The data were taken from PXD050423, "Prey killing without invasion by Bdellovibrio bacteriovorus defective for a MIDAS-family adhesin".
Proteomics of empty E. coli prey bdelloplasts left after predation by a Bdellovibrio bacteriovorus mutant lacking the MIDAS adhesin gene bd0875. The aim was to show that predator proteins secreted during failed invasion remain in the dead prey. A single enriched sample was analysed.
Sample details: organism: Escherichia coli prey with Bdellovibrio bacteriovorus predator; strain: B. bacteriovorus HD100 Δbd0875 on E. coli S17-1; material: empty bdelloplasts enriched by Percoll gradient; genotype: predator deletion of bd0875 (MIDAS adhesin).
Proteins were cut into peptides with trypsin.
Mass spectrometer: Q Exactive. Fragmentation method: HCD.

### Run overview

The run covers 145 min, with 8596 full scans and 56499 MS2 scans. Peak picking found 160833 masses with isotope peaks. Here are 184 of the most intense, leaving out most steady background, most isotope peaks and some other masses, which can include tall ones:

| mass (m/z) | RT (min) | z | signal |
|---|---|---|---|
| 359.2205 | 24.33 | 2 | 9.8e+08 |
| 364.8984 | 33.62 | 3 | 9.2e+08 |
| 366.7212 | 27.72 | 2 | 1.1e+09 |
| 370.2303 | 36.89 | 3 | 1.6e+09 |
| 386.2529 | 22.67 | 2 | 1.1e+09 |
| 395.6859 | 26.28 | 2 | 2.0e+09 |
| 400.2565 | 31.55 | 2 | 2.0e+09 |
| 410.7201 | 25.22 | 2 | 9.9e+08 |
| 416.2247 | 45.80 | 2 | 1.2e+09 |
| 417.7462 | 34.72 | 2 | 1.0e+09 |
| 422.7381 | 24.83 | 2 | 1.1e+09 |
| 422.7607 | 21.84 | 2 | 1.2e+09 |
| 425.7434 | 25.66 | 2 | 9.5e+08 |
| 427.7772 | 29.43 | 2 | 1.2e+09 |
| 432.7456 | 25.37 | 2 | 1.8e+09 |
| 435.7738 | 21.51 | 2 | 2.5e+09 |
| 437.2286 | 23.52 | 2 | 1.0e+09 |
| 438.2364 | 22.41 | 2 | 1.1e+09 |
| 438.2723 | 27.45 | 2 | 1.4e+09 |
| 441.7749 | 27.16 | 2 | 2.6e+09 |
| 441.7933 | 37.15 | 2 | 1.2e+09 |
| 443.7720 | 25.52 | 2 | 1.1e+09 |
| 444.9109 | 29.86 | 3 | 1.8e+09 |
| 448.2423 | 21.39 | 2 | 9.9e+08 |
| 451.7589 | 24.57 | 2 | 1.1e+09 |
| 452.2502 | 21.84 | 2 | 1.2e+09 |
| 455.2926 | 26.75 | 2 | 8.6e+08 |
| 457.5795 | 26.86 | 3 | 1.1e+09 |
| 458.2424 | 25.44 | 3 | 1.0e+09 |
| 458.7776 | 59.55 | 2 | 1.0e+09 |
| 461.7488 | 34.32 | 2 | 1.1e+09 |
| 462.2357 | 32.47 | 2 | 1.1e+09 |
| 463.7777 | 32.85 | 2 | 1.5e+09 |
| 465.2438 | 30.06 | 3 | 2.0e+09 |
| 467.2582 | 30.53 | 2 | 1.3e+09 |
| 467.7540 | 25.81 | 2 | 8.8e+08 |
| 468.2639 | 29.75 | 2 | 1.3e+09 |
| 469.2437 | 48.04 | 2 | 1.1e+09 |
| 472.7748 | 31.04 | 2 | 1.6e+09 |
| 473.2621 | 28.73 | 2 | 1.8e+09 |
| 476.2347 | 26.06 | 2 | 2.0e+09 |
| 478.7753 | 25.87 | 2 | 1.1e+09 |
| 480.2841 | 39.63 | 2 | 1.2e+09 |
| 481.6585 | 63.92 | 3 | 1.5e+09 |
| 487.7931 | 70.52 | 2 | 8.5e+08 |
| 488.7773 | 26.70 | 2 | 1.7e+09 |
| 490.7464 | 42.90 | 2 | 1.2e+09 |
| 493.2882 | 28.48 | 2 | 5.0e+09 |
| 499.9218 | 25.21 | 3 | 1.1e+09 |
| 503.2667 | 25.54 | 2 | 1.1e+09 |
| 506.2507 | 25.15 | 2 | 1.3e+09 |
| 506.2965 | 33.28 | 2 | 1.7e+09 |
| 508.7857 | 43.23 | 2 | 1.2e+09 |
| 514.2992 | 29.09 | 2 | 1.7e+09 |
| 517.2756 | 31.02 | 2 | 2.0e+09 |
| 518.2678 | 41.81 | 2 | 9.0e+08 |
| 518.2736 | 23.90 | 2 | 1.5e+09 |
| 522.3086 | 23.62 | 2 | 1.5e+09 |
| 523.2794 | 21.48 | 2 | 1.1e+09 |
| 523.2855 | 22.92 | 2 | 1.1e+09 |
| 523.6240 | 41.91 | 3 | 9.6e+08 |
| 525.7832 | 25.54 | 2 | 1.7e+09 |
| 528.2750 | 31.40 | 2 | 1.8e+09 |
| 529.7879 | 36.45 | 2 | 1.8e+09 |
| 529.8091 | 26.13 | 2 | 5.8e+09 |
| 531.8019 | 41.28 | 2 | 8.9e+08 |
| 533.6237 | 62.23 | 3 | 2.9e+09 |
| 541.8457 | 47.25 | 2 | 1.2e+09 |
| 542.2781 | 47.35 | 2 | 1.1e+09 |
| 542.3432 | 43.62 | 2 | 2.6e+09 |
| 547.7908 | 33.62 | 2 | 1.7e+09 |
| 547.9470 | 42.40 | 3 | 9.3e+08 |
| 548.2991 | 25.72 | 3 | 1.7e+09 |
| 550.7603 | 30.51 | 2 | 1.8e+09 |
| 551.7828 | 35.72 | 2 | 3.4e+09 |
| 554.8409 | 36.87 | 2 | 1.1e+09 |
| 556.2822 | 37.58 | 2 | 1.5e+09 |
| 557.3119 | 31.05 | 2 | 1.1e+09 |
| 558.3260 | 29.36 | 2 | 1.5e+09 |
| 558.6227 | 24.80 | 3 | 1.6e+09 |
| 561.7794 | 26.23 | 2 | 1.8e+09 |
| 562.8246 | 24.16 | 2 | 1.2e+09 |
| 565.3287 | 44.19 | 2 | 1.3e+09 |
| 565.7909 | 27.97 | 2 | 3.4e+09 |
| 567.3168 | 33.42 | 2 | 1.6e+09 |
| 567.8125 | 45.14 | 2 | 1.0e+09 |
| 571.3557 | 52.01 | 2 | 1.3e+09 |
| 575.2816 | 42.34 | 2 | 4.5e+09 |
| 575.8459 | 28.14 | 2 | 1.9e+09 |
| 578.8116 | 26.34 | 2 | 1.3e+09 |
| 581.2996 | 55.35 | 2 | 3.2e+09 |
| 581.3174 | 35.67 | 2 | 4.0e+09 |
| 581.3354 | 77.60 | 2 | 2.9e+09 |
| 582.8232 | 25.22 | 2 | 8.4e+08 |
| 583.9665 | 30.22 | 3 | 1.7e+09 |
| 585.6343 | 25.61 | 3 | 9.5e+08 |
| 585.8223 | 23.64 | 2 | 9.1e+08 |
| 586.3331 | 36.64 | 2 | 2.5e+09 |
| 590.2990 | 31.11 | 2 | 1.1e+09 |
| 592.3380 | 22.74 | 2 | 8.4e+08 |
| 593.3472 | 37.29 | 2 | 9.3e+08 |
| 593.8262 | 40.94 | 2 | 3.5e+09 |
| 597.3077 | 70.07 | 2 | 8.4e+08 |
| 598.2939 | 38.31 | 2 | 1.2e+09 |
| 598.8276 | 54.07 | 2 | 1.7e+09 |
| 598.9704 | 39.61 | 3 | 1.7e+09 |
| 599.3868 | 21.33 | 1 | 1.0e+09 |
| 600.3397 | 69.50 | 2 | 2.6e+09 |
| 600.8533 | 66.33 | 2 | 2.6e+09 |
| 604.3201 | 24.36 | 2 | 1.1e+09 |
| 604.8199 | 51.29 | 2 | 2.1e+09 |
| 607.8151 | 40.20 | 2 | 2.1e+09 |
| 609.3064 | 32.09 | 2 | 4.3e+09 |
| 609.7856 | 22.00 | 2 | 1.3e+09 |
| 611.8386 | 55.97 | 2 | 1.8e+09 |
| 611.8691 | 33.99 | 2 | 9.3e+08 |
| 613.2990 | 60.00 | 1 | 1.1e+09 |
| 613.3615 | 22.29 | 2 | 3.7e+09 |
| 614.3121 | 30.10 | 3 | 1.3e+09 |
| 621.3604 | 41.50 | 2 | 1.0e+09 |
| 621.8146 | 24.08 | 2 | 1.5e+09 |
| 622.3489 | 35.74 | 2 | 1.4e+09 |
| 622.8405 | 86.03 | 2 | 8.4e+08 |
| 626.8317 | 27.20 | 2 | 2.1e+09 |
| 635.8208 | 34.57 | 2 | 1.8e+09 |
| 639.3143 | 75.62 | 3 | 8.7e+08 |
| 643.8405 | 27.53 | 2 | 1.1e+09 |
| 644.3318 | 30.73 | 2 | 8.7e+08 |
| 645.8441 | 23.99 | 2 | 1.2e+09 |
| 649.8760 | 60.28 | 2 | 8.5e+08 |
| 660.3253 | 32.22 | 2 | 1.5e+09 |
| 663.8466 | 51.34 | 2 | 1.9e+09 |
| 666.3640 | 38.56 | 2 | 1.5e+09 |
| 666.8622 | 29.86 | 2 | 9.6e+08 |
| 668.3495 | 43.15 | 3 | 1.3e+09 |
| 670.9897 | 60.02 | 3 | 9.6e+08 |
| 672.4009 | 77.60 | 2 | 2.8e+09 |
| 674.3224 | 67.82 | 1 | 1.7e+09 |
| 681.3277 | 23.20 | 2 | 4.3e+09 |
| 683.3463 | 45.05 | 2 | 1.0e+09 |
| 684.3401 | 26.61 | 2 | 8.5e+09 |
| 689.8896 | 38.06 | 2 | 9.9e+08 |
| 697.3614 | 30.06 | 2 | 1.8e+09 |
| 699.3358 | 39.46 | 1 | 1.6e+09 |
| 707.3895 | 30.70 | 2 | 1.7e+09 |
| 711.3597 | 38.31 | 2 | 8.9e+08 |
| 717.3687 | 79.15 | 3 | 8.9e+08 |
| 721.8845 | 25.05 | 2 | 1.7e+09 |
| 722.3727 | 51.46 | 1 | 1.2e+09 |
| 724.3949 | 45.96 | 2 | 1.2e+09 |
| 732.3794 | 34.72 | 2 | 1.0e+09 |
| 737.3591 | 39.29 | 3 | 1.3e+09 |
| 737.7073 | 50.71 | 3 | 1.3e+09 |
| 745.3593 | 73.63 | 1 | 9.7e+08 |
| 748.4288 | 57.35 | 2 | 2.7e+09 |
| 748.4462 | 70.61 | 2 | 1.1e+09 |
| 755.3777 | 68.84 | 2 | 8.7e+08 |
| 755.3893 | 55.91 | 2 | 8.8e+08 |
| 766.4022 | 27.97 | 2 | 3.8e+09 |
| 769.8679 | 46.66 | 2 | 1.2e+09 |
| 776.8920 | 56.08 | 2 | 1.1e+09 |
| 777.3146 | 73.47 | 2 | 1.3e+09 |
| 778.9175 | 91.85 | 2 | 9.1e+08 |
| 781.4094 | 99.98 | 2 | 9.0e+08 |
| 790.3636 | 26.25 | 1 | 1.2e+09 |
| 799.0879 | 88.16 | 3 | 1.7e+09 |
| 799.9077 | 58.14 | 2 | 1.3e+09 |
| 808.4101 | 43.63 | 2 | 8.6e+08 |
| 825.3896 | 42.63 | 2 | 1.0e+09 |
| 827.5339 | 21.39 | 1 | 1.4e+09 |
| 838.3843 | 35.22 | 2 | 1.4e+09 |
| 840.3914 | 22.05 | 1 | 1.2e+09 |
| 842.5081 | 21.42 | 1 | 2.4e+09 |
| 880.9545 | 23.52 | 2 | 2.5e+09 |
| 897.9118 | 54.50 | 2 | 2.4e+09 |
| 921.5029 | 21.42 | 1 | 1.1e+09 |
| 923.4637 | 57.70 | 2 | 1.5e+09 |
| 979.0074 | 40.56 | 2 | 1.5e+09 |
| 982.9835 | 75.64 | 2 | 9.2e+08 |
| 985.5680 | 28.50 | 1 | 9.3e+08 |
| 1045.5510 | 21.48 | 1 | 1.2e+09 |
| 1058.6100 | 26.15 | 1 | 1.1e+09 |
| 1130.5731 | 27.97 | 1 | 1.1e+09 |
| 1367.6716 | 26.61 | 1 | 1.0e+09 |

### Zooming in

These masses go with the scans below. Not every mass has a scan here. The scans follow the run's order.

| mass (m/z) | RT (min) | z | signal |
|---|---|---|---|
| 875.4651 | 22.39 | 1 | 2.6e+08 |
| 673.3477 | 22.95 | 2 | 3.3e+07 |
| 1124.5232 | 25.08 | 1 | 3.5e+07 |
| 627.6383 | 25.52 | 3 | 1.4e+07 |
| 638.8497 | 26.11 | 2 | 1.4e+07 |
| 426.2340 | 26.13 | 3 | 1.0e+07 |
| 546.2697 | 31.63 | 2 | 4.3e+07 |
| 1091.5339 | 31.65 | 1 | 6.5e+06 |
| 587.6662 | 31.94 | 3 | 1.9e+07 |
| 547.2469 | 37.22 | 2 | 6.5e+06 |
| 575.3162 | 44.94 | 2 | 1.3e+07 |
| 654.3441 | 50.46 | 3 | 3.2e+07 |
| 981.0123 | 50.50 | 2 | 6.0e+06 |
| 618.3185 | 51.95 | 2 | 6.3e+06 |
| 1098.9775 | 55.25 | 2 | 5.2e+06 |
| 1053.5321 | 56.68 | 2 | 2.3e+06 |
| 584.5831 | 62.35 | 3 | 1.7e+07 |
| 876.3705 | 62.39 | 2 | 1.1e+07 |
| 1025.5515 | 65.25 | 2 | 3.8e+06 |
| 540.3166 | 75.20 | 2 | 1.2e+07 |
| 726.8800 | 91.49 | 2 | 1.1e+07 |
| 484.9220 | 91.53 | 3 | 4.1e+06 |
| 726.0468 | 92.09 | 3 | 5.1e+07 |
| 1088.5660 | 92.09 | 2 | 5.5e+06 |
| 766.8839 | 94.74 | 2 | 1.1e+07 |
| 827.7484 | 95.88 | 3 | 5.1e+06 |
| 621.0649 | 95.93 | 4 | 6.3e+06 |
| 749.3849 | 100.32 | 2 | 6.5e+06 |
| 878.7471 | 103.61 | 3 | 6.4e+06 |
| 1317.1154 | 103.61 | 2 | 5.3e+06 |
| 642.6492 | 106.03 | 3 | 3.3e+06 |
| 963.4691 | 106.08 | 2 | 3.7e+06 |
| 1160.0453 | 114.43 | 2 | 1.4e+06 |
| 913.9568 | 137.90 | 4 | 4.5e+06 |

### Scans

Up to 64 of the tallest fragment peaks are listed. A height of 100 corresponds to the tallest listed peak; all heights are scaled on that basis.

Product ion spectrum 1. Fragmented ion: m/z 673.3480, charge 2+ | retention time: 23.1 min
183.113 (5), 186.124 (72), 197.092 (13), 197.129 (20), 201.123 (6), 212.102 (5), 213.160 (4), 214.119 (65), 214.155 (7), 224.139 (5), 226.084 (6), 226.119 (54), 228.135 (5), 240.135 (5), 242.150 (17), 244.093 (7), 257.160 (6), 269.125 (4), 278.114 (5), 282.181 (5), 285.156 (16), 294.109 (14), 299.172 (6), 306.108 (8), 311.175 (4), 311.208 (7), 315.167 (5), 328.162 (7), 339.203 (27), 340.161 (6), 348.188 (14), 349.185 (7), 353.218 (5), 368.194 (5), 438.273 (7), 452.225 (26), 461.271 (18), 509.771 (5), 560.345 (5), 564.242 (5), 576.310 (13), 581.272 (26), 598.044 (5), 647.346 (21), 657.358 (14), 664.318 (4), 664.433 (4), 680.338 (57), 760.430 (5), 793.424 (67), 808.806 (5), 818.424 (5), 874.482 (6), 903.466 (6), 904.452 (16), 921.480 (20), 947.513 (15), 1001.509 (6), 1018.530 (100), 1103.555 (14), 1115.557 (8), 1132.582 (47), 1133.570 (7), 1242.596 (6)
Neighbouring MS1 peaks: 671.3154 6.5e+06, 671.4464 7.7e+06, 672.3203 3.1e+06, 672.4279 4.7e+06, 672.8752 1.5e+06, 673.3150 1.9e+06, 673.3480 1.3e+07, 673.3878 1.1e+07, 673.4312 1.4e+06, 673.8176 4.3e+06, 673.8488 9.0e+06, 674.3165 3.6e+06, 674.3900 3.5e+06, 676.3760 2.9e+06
Peptide: NVNPQIVENYR
Certainty: 0.99
Ion assignments: a2 = 186.12; b2-17 = 197.09; internal NP = 212.10; internal IV = 213.16; b2 = 214.12; internal QI-28 = 214.16; internal EN-18 = 226.08; internal PQ = 226.12; internal QI = 242.15; internal EN = 244.09; internal NY = 278.11; b3 = 328.16; internal PQI = 339.20; internal NPQ = 340.16; internal PQIV = 438.27; y3 = 452.23; y8(2+) = 509.77; y4-17 = 564.24; y4 = 581.27; y5 = 680.34; y6 = 793.42; y7-18 = 903.47; y7-17 = 904.45; y7 = 921.48; y8-17 = 1001.51; y8 = 1018.53; y9-17 = 1115.56; y9 = 1132.58

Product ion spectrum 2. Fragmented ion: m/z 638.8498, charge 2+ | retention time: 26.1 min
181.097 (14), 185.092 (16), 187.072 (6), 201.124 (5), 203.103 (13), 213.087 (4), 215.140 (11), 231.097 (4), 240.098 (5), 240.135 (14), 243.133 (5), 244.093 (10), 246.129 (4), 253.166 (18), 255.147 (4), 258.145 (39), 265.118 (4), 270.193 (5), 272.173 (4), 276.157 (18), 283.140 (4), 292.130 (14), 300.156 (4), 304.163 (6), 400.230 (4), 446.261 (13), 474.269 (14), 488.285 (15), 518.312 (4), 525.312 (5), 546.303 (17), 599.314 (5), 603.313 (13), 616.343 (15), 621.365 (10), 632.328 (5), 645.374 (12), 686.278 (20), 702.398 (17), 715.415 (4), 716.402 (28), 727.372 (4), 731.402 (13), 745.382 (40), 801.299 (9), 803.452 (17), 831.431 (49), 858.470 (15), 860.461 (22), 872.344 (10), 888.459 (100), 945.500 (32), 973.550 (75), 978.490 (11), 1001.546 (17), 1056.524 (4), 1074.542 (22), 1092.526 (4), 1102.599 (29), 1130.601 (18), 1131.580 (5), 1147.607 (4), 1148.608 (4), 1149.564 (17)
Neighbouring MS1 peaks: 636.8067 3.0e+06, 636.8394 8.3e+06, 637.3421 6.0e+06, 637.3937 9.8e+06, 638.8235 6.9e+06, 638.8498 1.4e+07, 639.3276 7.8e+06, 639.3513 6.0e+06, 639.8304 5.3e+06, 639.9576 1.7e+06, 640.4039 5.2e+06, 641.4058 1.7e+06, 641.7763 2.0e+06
Peptide: IRFEVGEGIEK
Certainty: 0.99
Ion assignments: internal GEG = 244.09; b2-17 = 253.17; y2-18 = 258.15; b2 = 270.19; y2 = 276.16; internal EGI = 300.16; b3-17 = 400.23; y4 = 446.26; a4 = 518.31; b4 = 546.30; y6 = 632.33; b5 = 645.37; b6 = 702.40; y7 = 731.40; b7 = 831.43; a8 = 860.46; b8 = 888.46; a9 = 973.55; b9 = 1001.55; a10 = 1102.60; b10 = 1130.60

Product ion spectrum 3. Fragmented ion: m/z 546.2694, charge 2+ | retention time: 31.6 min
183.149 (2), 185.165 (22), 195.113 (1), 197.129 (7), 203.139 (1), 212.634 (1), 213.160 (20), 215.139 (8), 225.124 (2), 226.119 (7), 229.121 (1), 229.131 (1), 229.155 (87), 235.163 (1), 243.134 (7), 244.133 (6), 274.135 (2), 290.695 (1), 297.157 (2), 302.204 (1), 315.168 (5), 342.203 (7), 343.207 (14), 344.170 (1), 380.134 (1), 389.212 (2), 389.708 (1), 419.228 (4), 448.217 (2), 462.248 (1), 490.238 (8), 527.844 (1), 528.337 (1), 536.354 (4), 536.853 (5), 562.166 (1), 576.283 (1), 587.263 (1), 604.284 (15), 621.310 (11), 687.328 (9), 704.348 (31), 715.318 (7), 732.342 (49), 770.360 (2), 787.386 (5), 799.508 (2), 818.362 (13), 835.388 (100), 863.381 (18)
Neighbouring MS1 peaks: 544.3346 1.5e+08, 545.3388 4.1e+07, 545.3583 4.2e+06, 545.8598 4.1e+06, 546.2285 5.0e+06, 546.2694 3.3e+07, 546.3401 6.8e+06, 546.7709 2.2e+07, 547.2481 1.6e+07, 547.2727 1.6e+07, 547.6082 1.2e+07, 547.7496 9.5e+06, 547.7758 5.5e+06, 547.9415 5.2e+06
Peptide: RGFEGGQMPL
Certainty: 0.99
Ion assignments: y2 = 229.16; b5(2+) = 274.14; b3-17 = 344.17; a4 = 462.25; b4 = 490.24; b6-17 = 587.26; b6 = 604.28; a7 = 704.35; b7-17 = 715.32; b7 = 732.34; a8 = 835.39; b8 = 863.38

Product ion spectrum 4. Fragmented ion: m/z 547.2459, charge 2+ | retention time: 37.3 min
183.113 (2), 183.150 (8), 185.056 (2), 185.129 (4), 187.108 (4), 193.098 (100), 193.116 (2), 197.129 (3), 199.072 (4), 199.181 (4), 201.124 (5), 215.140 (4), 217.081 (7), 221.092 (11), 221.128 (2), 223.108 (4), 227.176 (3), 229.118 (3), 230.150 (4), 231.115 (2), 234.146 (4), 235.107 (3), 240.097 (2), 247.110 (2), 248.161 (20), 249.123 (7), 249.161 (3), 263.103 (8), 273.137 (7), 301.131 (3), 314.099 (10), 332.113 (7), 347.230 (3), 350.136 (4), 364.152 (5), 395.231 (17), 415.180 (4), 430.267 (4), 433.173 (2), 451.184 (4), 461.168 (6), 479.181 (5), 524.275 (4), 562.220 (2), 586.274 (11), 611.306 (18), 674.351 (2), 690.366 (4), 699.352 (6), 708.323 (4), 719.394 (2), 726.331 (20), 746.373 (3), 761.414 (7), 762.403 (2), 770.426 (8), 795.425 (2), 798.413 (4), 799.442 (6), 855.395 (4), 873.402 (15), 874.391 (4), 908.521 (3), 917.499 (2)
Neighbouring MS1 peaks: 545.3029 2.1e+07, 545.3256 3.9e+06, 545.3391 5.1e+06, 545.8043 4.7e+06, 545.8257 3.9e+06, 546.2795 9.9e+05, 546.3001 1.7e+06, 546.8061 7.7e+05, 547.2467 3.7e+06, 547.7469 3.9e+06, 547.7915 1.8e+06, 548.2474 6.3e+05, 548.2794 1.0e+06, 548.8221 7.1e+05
Peptide: GYFDSEFTK
Certainty: 0.99
Ion assignments: a2 = 193.10; internal SE-18 = 199.07; internal SE = 217.08; b2 = 221.09; internal FT-28 = 221.13; y2-18 = 230.15; internal FT-18 = 231.12; internal FD-28 = 235.11; y2 = 248.16; internal FT = 249.12; internal FD = 263.10; internal FDS = 350.14; internal SEF = 364.15; y3 = 395.23; internal FDSE = 479.18; y4 = 524.28; y5 = 611.31; y6-18 = 708.32; y6 = 726.33; y7-18 = 855.40; y7 = 873.40

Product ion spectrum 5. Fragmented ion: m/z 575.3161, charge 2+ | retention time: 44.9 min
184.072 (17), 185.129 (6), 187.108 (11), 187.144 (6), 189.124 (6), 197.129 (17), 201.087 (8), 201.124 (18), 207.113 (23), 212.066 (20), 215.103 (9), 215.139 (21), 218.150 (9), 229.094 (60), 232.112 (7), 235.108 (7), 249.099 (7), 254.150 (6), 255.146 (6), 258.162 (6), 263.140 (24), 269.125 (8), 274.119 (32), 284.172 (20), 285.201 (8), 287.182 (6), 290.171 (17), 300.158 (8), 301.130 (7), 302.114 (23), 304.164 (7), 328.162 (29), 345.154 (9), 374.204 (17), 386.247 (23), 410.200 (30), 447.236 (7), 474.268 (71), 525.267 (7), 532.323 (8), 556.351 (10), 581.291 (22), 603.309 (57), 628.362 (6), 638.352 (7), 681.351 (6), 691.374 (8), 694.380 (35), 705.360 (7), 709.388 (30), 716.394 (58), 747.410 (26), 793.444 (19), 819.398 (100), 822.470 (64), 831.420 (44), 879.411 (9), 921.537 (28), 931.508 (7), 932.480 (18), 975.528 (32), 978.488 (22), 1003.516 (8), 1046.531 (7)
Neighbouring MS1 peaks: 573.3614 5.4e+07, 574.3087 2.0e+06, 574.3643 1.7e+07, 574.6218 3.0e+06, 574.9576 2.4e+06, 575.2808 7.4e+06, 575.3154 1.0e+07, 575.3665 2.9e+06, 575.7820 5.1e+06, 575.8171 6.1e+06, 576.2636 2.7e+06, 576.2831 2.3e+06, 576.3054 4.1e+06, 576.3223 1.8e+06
Peptide: NNVLALGDLAK + a sodium ion in place of a proton (+21.982 Da) (site open)
Certainty: 0.90
Ion assignments: y2-17 = 201.12; b2-17 = 212.07; y2 = 218.15; b2 = 229.09; y5(2+) = 263.14; b3 = 328.16; y5 = 525.27; y6 = 638.35; y7-18 = 691.37; y7 = 709.39; b8 = 819.40; y8 = 822.47; y9 = 921.54; b9 = 932.48; a10 = 975.53; b10 = 1003.52

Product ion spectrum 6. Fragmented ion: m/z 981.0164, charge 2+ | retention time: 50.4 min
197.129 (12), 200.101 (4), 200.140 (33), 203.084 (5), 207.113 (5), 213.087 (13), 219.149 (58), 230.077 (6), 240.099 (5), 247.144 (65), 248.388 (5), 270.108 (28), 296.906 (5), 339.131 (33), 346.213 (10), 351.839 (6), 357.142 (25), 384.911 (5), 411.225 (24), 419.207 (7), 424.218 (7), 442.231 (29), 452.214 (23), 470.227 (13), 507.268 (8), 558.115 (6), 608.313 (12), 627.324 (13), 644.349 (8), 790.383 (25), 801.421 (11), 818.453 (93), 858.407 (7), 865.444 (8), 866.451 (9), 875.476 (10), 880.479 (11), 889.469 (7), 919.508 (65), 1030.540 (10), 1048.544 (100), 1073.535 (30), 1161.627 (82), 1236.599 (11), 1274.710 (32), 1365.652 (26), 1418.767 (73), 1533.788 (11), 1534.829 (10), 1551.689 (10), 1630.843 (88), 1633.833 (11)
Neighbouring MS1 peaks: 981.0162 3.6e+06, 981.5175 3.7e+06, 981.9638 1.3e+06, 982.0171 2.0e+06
Peptide: MAKPDGSIIETPITANFR
Certainty: 0.99
Ion assignments: internal AK = 200.14; b2 = 203.08; internal PD = 213.09; internal PDG = 270.11; internal PDGS = 357.14; y3-17 = 419.21; internal PDGSI = 470.23; y4 = 507.27; y5 = 608.31; y7-17 = 801.42; y7 = 818.45; y8 = 919.51; y9-18 = 1030.54; y9 = 1048.54; y10 = 1161.63; y11 = 1274.71; y13 = 1418.77; y14 = 1533.79; y15 = 1630.84

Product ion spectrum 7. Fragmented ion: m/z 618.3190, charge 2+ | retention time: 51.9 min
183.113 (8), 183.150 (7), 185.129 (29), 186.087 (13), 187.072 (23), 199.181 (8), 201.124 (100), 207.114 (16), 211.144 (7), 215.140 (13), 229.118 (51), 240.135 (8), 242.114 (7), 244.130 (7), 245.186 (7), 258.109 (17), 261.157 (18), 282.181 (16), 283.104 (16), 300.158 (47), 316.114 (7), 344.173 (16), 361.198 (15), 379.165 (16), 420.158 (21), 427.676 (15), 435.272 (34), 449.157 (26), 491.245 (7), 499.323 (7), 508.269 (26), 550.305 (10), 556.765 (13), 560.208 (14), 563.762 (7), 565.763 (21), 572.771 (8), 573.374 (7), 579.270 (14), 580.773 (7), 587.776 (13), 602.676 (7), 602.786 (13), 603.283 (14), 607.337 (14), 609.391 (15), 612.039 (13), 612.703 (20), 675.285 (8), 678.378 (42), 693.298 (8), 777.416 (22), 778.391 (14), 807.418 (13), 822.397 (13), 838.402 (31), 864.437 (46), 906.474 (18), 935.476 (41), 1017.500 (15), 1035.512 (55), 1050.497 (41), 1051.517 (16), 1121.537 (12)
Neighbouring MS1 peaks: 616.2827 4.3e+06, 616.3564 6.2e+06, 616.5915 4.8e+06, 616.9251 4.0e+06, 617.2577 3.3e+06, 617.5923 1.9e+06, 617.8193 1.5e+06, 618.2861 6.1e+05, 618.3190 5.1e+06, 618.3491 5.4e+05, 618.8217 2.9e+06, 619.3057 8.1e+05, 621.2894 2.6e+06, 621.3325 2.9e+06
Peptide: LADAGEAVFWR picked at isotope +1
Certainty: 0.99
Ion assignments: b2 = 185.13; internal ADA = 258.11; b3 = 300.16; y2-17 = 344.17; y2 = 361.20; y3-17 = 491.25; y3 = 508.27; y4 = 607.34; y5 = 678.38; y6 = 807.42; y7 = 864.44; y8 = 935.48; y9 = 1050.50; y10 = 1121.54

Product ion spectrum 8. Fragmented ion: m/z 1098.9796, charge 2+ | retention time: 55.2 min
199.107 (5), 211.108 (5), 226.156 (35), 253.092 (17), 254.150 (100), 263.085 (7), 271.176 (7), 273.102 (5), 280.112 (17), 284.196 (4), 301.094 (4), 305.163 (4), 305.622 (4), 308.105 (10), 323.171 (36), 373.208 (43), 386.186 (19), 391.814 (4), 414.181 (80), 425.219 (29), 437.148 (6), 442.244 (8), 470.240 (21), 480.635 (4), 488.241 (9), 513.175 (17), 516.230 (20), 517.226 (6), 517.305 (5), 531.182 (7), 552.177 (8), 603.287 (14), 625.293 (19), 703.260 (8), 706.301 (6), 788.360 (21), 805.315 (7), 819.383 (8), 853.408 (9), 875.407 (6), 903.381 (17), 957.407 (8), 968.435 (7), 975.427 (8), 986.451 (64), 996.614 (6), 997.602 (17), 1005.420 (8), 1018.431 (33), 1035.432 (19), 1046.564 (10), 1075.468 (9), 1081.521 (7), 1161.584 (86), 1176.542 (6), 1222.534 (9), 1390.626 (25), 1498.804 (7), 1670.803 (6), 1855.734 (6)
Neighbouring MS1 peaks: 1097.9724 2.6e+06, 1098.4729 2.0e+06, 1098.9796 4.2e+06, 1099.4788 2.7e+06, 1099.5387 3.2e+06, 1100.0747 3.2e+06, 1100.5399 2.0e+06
Peptide: INC[+57.0215]FEDPVFTADYHDPEK
Certainty: 0.90
Ion assignments: b2-17 = 211.11; y3 = 373.21; y4 = 488.24; b4-18 = 517.23; y5 = 625.29; y6 = 788.36; y7 = 903.38; b8-18 = 957.41; b8 = 975.43; y9 = 1075.47; y10 = 1222.53

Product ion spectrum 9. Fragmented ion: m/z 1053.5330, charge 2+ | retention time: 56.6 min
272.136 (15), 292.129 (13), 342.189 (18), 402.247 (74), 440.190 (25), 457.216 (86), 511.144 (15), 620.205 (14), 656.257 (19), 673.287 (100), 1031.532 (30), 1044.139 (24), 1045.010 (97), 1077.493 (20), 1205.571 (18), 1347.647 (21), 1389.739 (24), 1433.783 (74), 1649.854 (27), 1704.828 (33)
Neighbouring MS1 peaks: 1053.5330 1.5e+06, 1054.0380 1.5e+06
Peptide: RANDTDYGLAAGIVTADLNR
Certainty: 0.90
Ion assignments: y2-17 = 272.14; b3 = 342.19; y3 = 402.25; b4-17 = 440.19; b4 = 457.22; b6-17 = 656.26; b6 = 673.29; prec-17(2+) = 1045.01; b10 = 1077.49; b12 = 1205.57; y14 = 1433.78; y16 = 1649.85; b17 = 1704.83

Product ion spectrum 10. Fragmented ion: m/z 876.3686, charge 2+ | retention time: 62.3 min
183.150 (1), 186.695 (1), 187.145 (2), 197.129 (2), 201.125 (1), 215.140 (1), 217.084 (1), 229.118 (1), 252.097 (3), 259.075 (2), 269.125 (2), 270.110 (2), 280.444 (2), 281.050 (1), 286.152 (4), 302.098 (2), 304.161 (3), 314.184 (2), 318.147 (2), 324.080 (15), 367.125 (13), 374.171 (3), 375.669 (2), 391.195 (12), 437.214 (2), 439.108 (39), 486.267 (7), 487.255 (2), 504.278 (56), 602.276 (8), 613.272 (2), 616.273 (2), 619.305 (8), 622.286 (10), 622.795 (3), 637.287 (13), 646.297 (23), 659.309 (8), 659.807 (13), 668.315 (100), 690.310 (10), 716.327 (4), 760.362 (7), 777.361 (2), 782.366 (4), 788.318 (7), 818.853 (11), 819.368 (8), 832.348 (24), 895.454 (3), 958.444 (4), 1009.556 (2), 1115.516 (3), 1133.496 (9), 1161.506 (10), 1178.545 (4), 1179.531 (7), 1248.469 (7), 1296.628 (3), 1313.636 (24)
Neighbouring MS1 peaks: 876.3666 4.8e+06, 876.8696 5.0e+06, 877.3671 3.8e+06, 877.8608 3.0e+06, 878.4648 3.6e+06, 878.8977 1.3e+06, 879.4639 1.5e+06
Peptide: DGEDPGYTLYDLSER + a sodium ion in place of a proton (+21.982 Da) (site open)
Certainty: 0.90
Ion assignments: internal DPG = 270.11; y2-18 = 286.15; internal GED = 302.10; y2 = 304.16; internal PGY = 318.15; b3 = 324.08; y3-17 = 374.17; y3 = 391.20; b4 = 439.11; y4-18 = 486.27; y4-17 = 487.26; y4 = 504.28; y5-17 = 602.28; y5 = 619.31; y6 = 782.37; y7 = 895.45; b11 = 1248.47; y11 = 1313.64

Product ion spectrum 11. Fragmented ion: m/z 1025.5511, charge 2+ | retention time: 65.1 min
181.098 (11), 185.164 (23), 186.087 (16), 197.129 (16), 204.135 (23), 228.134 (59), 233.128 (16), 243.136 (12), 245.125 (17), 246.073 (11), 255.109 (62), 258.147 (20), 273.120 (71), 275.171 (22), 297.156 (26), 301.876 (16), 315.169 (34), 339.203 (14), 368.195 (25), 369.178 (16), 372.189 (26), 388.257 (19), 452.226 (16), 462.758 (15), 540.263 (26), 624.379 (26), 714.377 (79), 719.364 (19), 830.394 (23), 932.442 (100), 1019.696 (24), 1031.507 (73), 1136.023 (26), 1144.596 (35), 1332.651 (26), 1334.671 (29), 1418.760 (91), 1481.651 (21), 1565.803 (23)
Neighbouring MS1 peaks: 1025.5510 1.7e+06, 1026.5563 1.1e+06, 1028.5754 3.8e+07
Peptide: LNSAVFPGGQGGPLMHVIAGK
Certainty: 0.90
Ion assignments: y2 = 204.14; b2 = 228.13; internal NSA-18 = 255.11; y3-17 = 258.15; internal NSA = 273.12; y3 = 275.17; b3-18 = 297.16; b3 = 315.17; b4-18 = 368.20; b4-17 = 369.18; internal NSAV = 372.19; y4 = 388.26; y6 = 624.38; y15 = 1418.76; y16 = 1565.80

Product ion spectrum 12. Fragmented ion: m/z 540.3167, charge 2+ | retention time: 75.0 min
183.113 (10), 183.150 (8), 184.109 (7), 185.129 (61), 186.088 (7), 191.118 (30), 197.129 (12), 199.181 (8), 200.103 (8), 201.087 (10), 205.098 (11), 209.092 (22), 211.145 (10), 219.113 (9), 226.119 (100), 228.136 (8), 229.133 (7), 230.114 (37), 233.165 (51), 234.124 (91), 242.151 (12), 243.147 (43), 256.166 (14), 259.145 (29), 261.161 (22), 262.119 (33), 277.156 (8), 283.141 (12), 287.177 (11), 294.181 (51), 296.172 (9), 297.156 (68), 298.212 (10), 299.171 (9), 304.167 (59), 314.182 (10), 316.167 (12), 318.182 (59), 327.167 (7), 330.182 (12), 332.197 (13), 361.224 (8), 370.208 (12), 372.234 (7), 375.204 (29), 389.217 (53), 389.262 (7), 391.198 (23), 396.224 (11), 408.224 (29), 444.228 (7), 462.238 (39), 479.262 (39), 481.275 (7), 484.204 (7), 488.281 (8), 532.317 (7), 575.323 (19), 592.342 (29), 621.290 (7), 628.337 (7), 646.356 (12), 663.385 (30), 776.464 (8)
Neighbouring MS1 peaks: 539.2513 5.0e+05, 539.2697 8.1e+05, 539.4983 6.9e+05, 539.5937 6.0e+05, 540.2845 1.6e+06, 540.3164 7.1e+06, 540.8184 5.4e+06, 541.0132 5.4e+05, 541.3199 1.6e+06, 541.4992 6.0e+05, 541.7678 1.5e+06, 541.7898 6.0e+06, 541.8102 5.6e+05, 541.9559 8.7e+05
Peptide: VGFLAIANKF
Certainty: 0.99
Ion assignments: internal AIA = 256.17; y2-17 = 277.16; y2 = 294.18; internal LAI = 298.21; internal IAN = 299.17; b3 = 304.17; internal ANK = 314.18; internal GFL = 318.18; y6(2+) = 332.20; internal AIAN = 370.21; internal GFLA = 389.22; y3-17 = 391.20; y3 = 408.22; y4-17 = 462.24; y4 = 479.26; b5 = 488.28; y5-17 = 575.32; y5 = 592.34; y6-17 = 646.36; y6 = 663.39; y7 = 776.46

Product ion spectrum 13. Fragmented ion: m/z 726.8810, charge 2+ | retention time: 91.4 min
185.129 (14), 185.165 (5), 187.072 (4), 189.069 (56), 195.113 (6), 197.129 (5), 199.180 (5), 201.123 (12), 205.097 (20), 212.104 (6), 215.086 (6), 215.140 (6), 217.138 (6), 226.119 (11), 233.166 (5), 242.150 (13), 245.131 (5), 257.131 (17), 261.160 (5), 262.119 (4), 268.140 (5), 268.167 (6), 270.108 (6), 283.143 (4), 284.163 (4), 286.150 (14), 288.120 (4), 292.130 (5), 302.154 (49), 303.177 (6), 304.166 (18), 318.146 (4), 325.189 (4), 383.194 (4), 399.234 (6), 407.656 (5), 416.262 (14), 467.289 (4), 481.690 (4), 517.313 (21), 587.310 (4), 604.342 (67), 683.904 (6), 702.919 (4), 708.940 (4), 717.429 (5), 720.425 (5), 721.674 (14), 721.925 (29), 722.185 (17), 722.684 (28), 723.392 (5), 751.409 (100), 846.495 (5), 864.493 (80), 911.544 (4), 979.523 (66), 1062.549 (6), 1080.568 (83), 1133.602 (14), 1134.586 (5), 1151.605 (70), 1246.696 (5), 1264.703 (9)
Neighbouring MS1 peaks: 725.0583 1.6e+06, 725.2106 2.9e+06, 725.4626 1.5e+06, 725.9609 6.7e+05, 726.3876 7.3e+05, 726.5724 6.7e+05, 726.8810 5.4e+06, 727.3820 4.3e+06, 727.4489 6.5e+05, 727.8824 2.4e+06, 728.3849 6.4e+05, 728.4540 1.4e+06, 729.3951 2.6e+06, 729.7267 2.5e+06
Peptide: GMLATDLFSTLQR
Certainty: 0.99
Ion assignments: internal LA = 185.13; b2 = 189.07; internal TL-18 = 197.13; internal TL = 215.14; internal ML-28 = 217.14; internal LF-28 = 233.17; internal LQ = 242.15; internal ML = 245.13; internal LF = 261.16; internal ATD-18 = 270.11; y2-17 = 286.15; internal ATD = 288.12; b3 = 302.15; y2 = 303.18; y3-17 = 399.23; y3 = 416.26; y4 = 517.31; y5-17 = 587.31; y5 = 604.34; y6 = 751.41; y7 = 864.49; y8 = 979.52; y9-18 = 1062.55; y9 = 1080.57; y10-18 = 1133.60; y10-17 = 1134.59; y10 = 1151.61

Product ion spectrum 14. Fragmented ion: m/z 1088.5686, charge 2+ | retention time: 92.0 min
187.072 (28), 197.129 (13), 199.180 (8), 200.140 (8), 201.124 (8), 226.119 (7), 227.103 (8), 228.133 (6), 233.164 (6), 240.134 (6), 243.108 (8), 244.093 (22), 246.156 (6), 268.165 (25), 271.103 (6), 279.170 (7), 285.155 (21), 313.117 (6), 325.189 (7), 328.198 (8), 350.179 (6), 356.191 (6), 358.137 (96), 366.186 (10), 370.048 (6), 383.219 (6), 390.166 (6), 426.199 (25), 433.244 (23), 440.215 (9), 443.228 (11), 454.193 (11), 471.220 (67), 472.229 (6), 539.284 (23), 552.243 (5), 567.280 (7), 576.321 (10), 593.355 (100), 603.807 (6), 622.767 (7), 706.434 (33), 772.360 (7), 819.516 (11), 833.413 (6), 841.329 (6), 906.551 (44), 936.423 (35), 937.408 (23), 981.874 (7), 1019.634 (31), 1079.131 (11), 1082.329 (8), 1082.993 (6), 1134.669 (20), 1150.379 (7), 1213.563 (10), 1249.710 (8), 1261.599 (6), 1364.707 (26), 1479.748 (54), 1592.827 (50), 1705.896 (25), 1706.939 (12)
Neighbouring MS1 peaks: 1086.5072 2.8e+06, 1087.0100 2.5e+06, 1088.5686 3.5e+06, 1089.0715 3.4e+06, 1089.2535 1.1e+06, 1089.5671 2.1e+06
Peptide: DAGNIIIDDDDISLLPLHAR
Certainty: 0.99
Ion assignments: b2 = 187.07; internal NI-28 = 200.14; internal IS = 201.12; internal NI = 228.13; internal AGN = 243.11; b3 = 244.09; y2 = 246.16; internal GNI = 285.16; internal AGNI = 356.19; b4 = 358.14; y3-17 = 366.19; y3 = 383.22; a5 = 443.23; b5-17 = 454.19; b5 = 471.22; b6-17 = 567.28; y5-17 = 576.32; y5 = 593.36; y6 = 706.43; y7 = 819.52; y8 = 906.55; y9 = 1019.63; y10 = 1134.67; y11 = 1249.71; y12 = 1364.71; y13 = 1479.75; y14 = 1592.83; y15 = 1705.90

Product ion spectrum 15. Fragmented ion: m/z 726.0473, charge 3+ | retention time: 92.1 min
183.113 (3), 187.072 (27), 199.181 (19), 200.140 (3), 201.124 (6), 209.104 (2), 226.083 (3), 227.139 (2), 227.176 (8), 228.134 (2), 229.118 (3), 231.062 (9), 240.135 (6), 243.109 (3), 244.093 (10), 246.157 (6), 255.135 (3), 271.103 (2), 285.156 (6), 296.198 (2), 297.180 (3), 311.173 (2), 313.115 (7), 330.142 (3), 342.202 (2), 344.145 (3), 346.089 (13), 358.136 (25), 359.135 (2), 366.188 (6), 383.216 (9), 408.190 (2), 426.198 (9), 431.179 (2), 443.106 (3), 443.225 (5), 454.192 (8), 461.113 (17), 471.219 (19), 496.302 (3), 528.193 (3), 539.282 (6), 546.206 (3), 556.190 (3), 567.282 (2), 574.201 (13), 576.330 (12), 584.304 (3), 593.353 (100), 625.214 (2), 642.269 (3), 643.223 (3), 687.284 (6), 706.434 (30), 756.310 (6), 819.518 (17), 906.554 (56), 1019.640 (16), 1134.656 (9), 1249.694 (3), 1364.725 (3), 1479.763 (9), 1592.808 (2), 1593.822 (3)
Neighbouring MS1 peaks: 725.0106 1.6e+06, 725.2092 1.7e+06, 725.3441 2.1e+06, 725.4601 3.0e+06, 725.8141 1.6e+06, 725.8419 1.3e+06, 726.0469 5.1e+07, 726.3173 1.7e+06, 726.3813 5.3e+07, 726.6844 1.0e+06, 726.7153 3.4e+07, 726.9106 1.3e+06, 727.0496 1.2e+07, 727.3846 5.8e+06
The same neutral mass as scan 14, at another charge and at about the same time. Shared peaks include that scan's y7, y8, y9, y10, y11, y12, y13 and y14.
Peptide: DAGNIIIDDDDISLLPLHAR
Certainty: 0.99
Ion assignments: internal IS-18 = 183.11; b2 = 187.07; internal II-28 = 199.18; internal NI-28 = 200.14; internal IS = 201.12; internal HA = 209.10; b3-18 = 226.08; internal II = 227.18; internal NI = 228.13; internal ID = 229.12; internal DD = 231.06; internal AGN = 243.11; b3 = 244.09; y2 = 246.16; internal GNI = 285.16; y5(2+) = 297.18; a4 = 330.14; internal IID = 342.20; internal IDD = 344.15; internal DDD = 346.09; b4 = 358.14; y3-17 = 366.19; y3 = 383.22; internal DDIS = 431.18; a5 = 443.23; b5-17 = 454.19; internal DDDD = 461.11; b5 = 471.22; y4 = 496.30; b6-17 = 567.28; y5-17 = 576.33; b6 = 584.30; y5 = 593.35; y6 = 706.43; y7 = 819.52; y8 = 906.55; y9 = 1019.64; y10 = 1134.66; y11 = 1249.69; y12 = 1364.73; y13 = 1479.76; y14 = 1592.81; y14 M+1 = 1593.82

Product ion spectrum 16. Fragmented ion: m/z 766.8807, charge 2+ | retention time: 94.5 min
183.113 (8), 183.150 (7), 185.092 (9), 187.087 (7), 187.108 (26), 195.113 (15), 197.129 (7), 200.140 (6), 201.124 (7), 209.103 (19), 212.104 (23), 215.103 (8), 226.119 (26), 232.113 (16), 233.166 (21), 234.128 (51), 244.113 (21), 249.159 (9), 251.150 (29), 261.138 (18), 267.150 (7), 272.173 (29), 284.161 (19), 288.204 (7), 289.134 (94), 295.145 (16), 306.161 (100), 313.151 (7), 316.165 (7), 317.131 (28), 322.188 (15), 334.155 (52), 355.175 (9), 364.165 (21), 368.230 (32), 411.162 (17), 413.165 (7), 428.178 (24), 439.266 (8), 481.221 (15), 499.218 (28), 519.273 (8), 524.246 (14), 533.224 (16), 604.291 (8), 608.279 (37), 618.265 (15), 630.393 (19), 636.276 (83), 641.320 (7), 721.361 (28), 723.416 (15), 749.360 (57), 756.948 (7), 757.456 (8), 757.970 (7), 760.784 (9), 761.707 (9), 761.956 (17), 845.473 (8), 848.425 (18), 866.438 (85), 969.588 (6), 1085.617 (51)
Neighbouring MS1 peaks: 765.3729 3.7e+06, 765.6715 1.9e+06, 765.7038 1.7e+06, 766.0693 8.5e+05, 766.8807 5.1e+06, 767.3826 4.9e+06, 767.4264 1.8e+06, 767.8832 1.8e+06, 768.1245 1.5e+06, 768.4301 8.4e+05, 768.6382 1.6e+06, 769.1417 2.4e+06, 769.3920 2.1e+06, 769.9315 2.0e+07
Peptide: WFFSVPQSDAHLV
Certainty: 0.99
Ion assignments: internal SVP = 284.16; a2 = 306.16; internal PQS = 313.15; internal AHL = 322.19; b2 = 334.16; y3 = 368.23; internal SDAH = 411.16; internal PQSD = 428.18; y4 = 439.27; b3 = 481.22; internal PQSDA = 499.22; internal PQSDAH = 636.28; y6 = 641.32; y8-18 = 848.43; y8 = 866.44

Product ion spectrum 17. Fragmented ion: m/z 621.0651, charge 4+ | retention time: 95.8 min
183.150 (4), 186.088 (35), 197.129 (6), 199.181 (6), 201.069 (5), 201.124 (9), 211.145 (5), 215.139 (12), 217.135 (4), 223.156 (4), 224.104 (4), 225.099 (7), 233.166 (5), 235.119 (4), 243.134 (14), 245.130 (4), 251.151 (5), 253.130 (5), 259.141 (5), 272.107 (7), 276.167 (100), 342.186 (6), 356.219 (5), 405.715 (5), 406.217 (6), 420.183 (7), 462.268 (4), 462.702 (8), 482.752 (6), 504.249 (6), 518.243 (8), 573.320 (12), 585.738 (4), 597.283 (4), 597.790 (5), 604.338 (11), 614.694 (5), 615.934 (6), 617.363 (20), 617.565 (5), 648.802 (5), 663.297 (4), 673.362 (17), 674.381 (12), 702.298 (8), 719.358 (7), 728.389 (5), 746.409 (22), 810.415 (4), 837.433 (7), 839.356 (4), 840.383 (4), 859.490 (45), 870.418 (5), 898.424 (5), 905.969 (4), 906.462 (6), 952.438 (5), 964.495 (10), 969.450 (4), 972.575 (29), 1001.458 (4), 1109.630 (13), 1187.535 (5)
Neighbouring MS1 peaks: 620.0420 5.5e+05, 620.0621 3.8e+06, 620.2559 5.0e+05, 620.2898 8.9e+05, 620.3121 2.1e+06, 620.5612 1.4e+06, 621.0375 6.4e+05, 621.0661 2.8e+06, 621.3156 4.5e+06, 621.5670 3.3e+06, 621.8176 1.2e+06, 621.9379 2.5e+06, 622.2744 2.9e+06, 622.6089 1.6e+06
Peptide: GQMSAPVHSSFGWHLIELLDTR
Certainty: 0.90
Ion assignments: b2 = 186.09; internal PV = 197.13; internal IE-28 = 215.14; internal HL-28 = 223.16; internal HS = 225.10; internal IE = 243.13; internal HL = 251.15; y2-17 = 259.14; y2 = 276.17; internal LIE = 356.22; y5 = 617.36; y6-18 = 728.39; y6 = 746.41; y14(2+) = 837.43; y7 = 859.49; y15(2+) = 905.97; y8 = 972.58; y9 = 1109.63

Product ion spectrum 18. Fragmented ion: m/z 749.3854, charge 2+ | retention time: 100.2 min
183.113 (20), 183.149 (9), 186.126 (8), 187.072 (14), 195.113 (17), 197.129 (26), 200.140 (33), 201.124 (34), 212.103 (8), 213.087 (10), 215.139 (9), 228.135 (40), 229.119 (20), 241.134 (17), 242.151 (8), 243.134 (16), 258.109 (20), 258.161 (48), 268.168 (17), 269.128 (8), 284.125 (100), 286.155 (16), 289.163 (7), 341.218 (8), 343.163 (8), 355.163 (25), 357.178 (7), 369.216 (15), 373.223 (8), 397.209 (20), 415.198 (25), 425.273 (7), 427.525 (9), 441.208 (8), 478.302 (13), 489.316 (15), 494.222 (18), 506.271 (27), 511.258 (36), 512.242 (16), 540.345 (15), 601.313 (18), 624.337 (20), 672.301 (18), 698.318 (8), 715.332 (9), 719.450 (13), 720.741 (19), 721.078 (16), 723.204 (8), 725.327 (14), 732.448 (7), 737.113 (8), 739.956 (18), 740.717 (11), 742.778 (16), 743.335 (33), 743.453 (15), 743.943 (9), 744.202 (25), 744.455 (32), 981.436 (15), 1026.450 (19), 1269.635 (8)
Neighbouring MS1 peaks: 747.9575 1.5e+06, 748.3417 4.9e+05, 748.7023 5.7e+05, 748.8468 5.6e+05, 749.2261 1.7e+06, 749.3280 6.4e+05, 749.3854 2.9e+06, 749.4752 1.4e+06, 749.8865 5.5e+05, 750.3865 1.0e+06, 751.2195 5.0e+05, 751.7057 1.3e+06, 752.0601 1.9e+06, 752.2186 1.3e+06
Peptide: WVEAGEAPADINLL
Certainty: 0.75
Ion assignments: a2 = 258.16; b2 = 286.16; y3-18 = 341.22; b3 = 415.20; b6 = 672.30; b7-18 = 725.33; b7 = 743.34; b10 = 1026.45

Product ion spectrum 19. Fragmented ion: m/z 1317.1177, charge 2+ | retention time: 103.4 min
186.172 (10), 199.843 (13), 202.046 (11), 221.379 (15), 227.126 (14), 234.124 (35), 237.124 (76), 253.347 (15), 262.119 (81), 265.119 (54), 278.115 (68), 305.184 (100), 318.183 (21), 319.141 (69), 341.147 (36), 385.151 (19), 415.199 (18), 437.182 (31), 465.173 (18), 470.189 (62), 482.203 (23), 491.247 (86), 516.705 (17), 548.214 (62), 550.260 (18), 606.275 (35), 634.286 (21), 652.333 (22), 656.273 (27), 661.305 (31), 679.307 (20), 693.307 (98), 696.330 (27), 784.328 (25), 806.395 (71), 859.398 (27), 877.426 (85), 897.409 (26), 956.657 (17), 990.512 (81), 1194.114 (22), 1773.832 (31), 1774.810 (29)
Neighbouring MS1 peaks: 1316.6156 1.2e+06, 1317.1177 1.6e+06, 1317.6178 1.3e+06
Peptide: TYNFGLYPAGDEWQLALSDGETGK picked at isotope +1
Certainty: 0.90
Ion assignments: internal NF-28 = 234.12; a2 = 237.12; internal NF = 262.12; b2 = 265.12; internal YN = 278.12; y3 = 305.18; internal FGL = 318.18; internal NFG = 319.14; internal PAGD = 341.15; internal PAGDE = 470.19; internal YNFG = 482.20; y5 = 491.25; y6 = 606.28; internal PAGDEW = 656.27; b6-17 = 679.31; y7 = 693.31; b6 = 696.33; y8 = 806.40; b7 = 859.40; y9 = 877.43; y10 = 990.51; y17 = 1773.83

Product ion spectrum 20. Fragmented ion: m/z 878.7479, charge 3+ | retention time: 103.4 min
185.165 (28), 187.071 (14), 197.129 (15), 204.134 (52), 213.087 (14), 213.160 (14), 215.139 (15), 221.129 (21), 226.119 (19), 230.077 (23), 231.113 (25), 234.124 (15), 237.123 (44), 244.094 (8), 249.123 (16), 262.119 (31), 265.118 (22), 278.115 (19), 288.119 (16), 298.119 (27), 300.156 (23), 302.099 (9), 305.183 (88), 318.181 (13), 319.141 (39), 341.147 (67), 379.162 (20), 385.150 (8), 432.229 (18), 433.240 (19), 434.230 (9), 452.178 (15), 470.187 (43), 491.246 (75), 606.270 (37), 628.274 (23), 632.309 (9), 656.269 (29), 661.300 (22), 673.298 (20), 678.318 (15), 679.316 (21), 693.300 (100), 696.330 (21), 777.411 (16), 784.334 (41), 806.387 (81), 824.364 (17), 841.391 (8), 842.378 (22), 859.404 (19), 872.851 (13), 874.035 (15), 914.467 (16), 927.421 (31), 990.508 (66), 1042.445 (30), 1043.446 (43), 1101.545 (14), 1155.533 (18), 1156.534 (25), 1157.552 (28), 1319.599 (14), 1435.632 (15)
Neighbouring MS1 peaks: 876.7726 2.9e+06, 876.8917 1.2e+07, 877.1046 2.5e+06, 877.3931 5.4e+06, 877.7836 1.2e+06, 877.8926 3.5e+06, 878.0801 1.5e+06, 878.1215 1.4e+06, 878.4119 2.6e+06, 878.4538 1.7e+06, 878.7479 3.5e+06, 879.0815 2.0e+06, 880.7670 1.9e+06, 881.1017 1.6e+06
Peptide: TYNFGLYPAGDEWQLALSDGETGK picked at isotope +2
Certainty: 0.99
Ion assignments: internal GE = 187.07; y2 = 204.13; internal PAG = 226.12; internal NF-28 = 234.12; a2 = 237.12; internal AGD = 244.09; internal NF = 262.12; b2 = 265.12; internal YN = 278.12; internal GET = 288.12; internal GDE = 302.10; y3 = 305.18; internal FGL = 318.18; internal NFG = 319.14; internal PAGD = 341.15; b3 = 379.16; y4 = 434.23; internal PAGDE = 470.19; y5 = 491.25; y6 = 606.27; internal PAGDEW = 656.27; b6-18 = 678.32; b6-17 = 679.32; y7 = 693.30; b6 = 696.33; y8 = 806.39; b7-18 = 841.39; b7-17 = 842.38; b7 = 859.40; y10 = 990.51; y11-17 = 1101.55

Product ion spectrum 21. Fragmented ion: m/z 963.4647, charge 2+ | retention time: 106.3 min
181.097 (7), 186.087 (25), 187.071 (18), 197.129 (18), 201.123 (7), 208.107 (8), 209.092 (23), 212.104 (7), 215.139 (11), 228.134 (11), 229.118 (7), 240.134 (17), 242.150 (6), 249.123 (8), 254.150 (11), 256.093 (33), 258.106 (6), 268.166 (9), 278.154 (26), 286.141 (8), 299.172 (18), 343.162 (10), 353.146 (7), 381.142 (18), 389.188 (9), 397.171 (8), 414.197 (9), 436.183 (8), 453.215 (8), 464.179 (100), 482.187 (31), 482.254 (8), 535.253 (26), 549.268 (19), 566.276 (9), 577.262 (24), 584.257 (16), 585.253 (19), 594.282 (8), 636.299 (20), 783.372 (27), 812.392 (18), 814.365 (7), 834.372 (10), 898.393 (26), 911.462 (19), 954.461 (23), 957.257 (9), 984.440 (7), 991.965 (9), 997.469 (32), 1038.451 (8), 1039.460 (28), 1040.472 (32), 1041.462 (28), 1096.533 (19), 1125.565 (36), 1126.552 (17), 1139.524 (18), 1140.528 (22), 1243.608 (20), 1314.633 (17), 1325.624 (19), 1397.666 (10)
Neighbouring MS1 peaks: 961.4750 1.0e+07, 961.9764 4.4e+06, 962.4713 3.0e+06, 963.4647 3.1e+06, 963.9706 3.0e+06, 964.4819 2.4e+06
Peptide: QPDGTIAFVVDFTGAEMK
Certainty: 0.90
Ion assignments: b2-18 = 208.11; b2-17 = 209.09; internal GAE = 258.11; y2 = 278.15; b4-17 = 381.14; y3-18 = 389.19; b5-17 = 482.19; y5 = 535.25; b6-18 = 594.28; y6 = 636.30; y7 = 783.37; b8-18 = 812.39; y8 = 898.39; b9-18 = 911.46; prec-18(2+) = 954.46; y9 = 997.47; y10 = 1096.53; b11-18 = 1125.57; b11-17 = 1126.55; y11 = 1243.61; y12 = 1314.63

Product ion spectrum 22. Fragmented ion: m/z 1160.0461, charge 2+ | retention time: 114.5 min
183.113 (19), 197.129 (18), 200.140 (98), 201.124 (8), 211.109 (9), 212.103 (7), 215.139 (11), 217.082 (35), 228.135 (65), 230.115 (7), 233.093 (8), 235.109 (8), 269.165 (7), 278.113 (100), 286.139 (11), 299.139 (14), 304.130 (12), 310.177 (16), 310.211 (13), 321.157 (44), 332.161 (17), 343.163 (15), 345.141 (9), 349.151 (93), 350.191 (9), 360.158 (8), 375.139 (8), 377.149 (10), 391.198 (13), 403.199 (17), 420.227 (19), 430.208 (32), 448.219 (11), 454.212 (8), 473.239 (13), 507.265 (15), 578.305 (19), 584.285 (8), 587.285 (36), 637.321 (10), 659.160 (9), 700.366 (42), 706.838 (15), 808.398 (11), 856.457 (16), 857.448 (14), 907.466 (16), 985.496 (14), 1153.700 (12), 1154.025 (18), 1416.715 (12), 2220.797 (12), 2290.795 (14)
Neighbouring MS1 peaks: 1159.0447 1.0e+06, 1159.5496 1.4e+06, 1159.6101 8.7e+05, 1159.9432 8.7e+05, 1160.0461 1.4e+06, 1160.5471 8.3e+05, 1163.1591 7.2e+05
Peptide: not identified

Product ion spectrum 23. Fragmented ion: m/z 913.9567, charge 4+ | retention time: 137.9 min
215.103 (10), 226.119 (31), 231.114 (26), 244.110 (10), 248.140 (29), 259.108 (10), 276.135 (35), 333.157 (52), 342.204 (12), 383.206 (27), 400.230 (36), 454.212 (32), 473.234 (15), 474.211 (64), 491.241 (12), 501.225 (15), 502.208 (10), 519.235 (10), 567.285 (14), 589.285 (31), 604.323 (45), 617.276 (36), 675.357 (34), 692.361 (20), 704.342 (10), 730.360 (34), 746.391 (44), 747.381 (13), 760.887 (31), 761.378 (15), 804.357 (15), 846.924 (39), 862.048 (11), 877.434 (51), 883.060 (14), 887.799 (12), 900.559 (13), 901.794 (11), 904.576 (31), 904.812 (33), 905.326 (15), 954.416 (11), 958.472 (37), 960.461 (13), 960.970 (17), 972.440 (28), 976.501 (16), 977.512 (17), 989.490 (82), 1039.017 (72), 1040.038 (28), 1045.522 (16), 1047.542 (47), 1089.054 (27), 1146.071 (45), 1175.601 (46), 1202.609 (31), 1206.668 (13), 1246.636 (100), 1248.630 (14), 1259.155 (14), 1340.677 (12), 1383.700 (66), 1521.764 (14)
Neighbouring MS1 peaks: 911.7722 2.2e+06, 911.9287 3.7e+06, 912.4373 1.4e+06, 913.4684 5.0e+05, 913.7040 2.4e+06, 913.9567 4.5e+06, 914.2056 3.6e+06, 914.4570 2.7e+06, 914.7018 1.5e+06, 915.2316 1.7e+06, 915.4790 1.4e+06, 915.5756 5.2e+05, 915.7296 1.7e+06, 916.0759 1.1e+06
Peptide: QFGWPMGPAYLLDVVGIDTAHHAQAVMAAGFPQR picked at isotope +1
Certainty: 0.99
Ion assignments: internal DV = 215.10; internal PQ = 226.12; internal GW = 244.11; a2 = 248.14; b2-17 = 259.11; b2 = 276.14; b3 = 333.16; internal LLD = 342.20; y3-17 = 383.21; y3 = 400.23; internal PMGPA = 454.21; a4 = 491.24; b4-18 = 501.23; b4-17 = 502.21; b4 = 519.24; y5 = 604.32; internal PMGPAY = 617.28; y6 = 675.36; y7 = 746.39; y14(2+) = 760.89; b7 = 804.36; y16(2+) = 846.92; y8 = 877.43; y18(2+) = 960.97; b9 = 972.44; y9 = 976.50; y9 M+1 = 977.51; y19(2+) = 989.49; y20(2+) = 1039.02; y10 = 1047.54; y22(2+) = 1146.07; y11 = 1175.60; y23(2+) = 1202.61; y12 = 1246.64; y24(2+) = 1259.16; y25(2+) = 1340.68; y13 = 1383.70

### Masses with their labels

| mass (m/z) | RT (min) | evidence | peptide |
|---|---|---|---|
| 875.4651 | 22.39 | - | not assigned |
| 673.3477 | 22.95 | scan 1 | NVNPQIVENYR |
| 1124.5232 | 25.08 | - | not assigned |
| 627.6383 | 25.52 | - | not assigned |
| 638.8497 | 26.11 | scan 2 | IRFEVGEGIEK |
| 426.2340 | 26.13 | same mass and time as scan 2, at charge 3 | IRFEVGEGIEK |
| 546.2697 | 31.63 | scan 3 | RGFEGGQMPL |
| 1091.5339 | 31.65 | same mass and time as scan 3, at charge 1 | RGFEGGQMPL |
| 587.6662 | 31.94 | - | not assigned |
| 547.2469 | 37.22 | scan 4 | GYFDSEFTK |
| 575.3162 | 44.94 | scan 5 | NNVLALGDLAK with a sodium ion in place of a proton (+21.982 Da) (unlocalised) |
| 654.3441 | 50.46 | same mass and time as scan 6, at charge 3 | MAKPDGSIIETPITANFR |
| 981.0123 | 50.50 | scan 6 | MAKPDGSIIETPITANFR |
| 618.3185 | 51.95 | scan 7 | LADAGEAVFWR picked at isotope +1 |
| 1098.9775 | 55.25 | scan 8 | INC[+57.0215]FEDPVFTADYHDPEK |
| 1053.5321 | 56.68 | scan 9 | RANDTDYGLAAGIVTADLNR |
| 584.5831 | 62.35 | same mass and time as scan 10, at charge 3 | DGEDPGYTLYDLSER, carrying a sodium ion in place of a proton (+21.982 Da) at an undetermined site |
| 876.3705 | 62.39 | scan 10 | DGEDPGYTLYDLSER with a sodium ion in place of a proton (+21.982 Da); the site is not settled |
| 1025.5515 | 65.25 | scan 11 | LNSAVFPGGQGGPLMHVIAGK |
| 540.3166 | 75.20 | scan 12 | VGFLAIANKF |
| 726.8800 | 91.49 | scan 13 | GMLATDLFSTLQR |
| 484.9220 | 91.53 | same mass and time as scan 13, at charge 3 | GMLATDLFSTLQR |
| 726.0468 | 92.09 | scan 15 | DAGNIIIDDDDISLLPLHAR |
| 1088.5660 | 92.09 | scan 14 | DAGNIIIDDDDISLLPLHAR |
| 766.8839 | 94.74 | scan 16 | WFFSVPQSDAHLV |
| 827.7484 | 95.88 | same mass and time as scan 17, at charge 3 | GQMSAPVHSSFGWHLIELLDTR |
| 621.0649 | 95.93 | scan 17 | GQMSAPVHSSFGWHLIELLDTR |
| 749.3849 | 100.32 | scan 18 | WVEAGEAPADINLL (uncertain) |
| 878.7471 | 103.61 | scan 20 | TYNFGLYPAGDEWQLALSDGETGK picked at isotope +2 |
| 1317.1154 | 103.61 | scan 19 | TYNFGLYPAGDEWQLALSDGETGK picked at isotope +1 |
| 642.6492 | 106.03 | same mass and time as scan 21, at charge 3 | QPDGTIAFVVDFTGAEMK |
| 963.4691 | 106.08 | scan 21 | QPDGTIAFVVDFTGAEMK |
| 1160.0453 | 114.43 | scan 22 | not assigned |
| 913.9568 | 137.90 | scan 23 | QFGWPMGPAYLLDVVGIDTAHHAQAVMAAGFPQR picked at isotope +1 |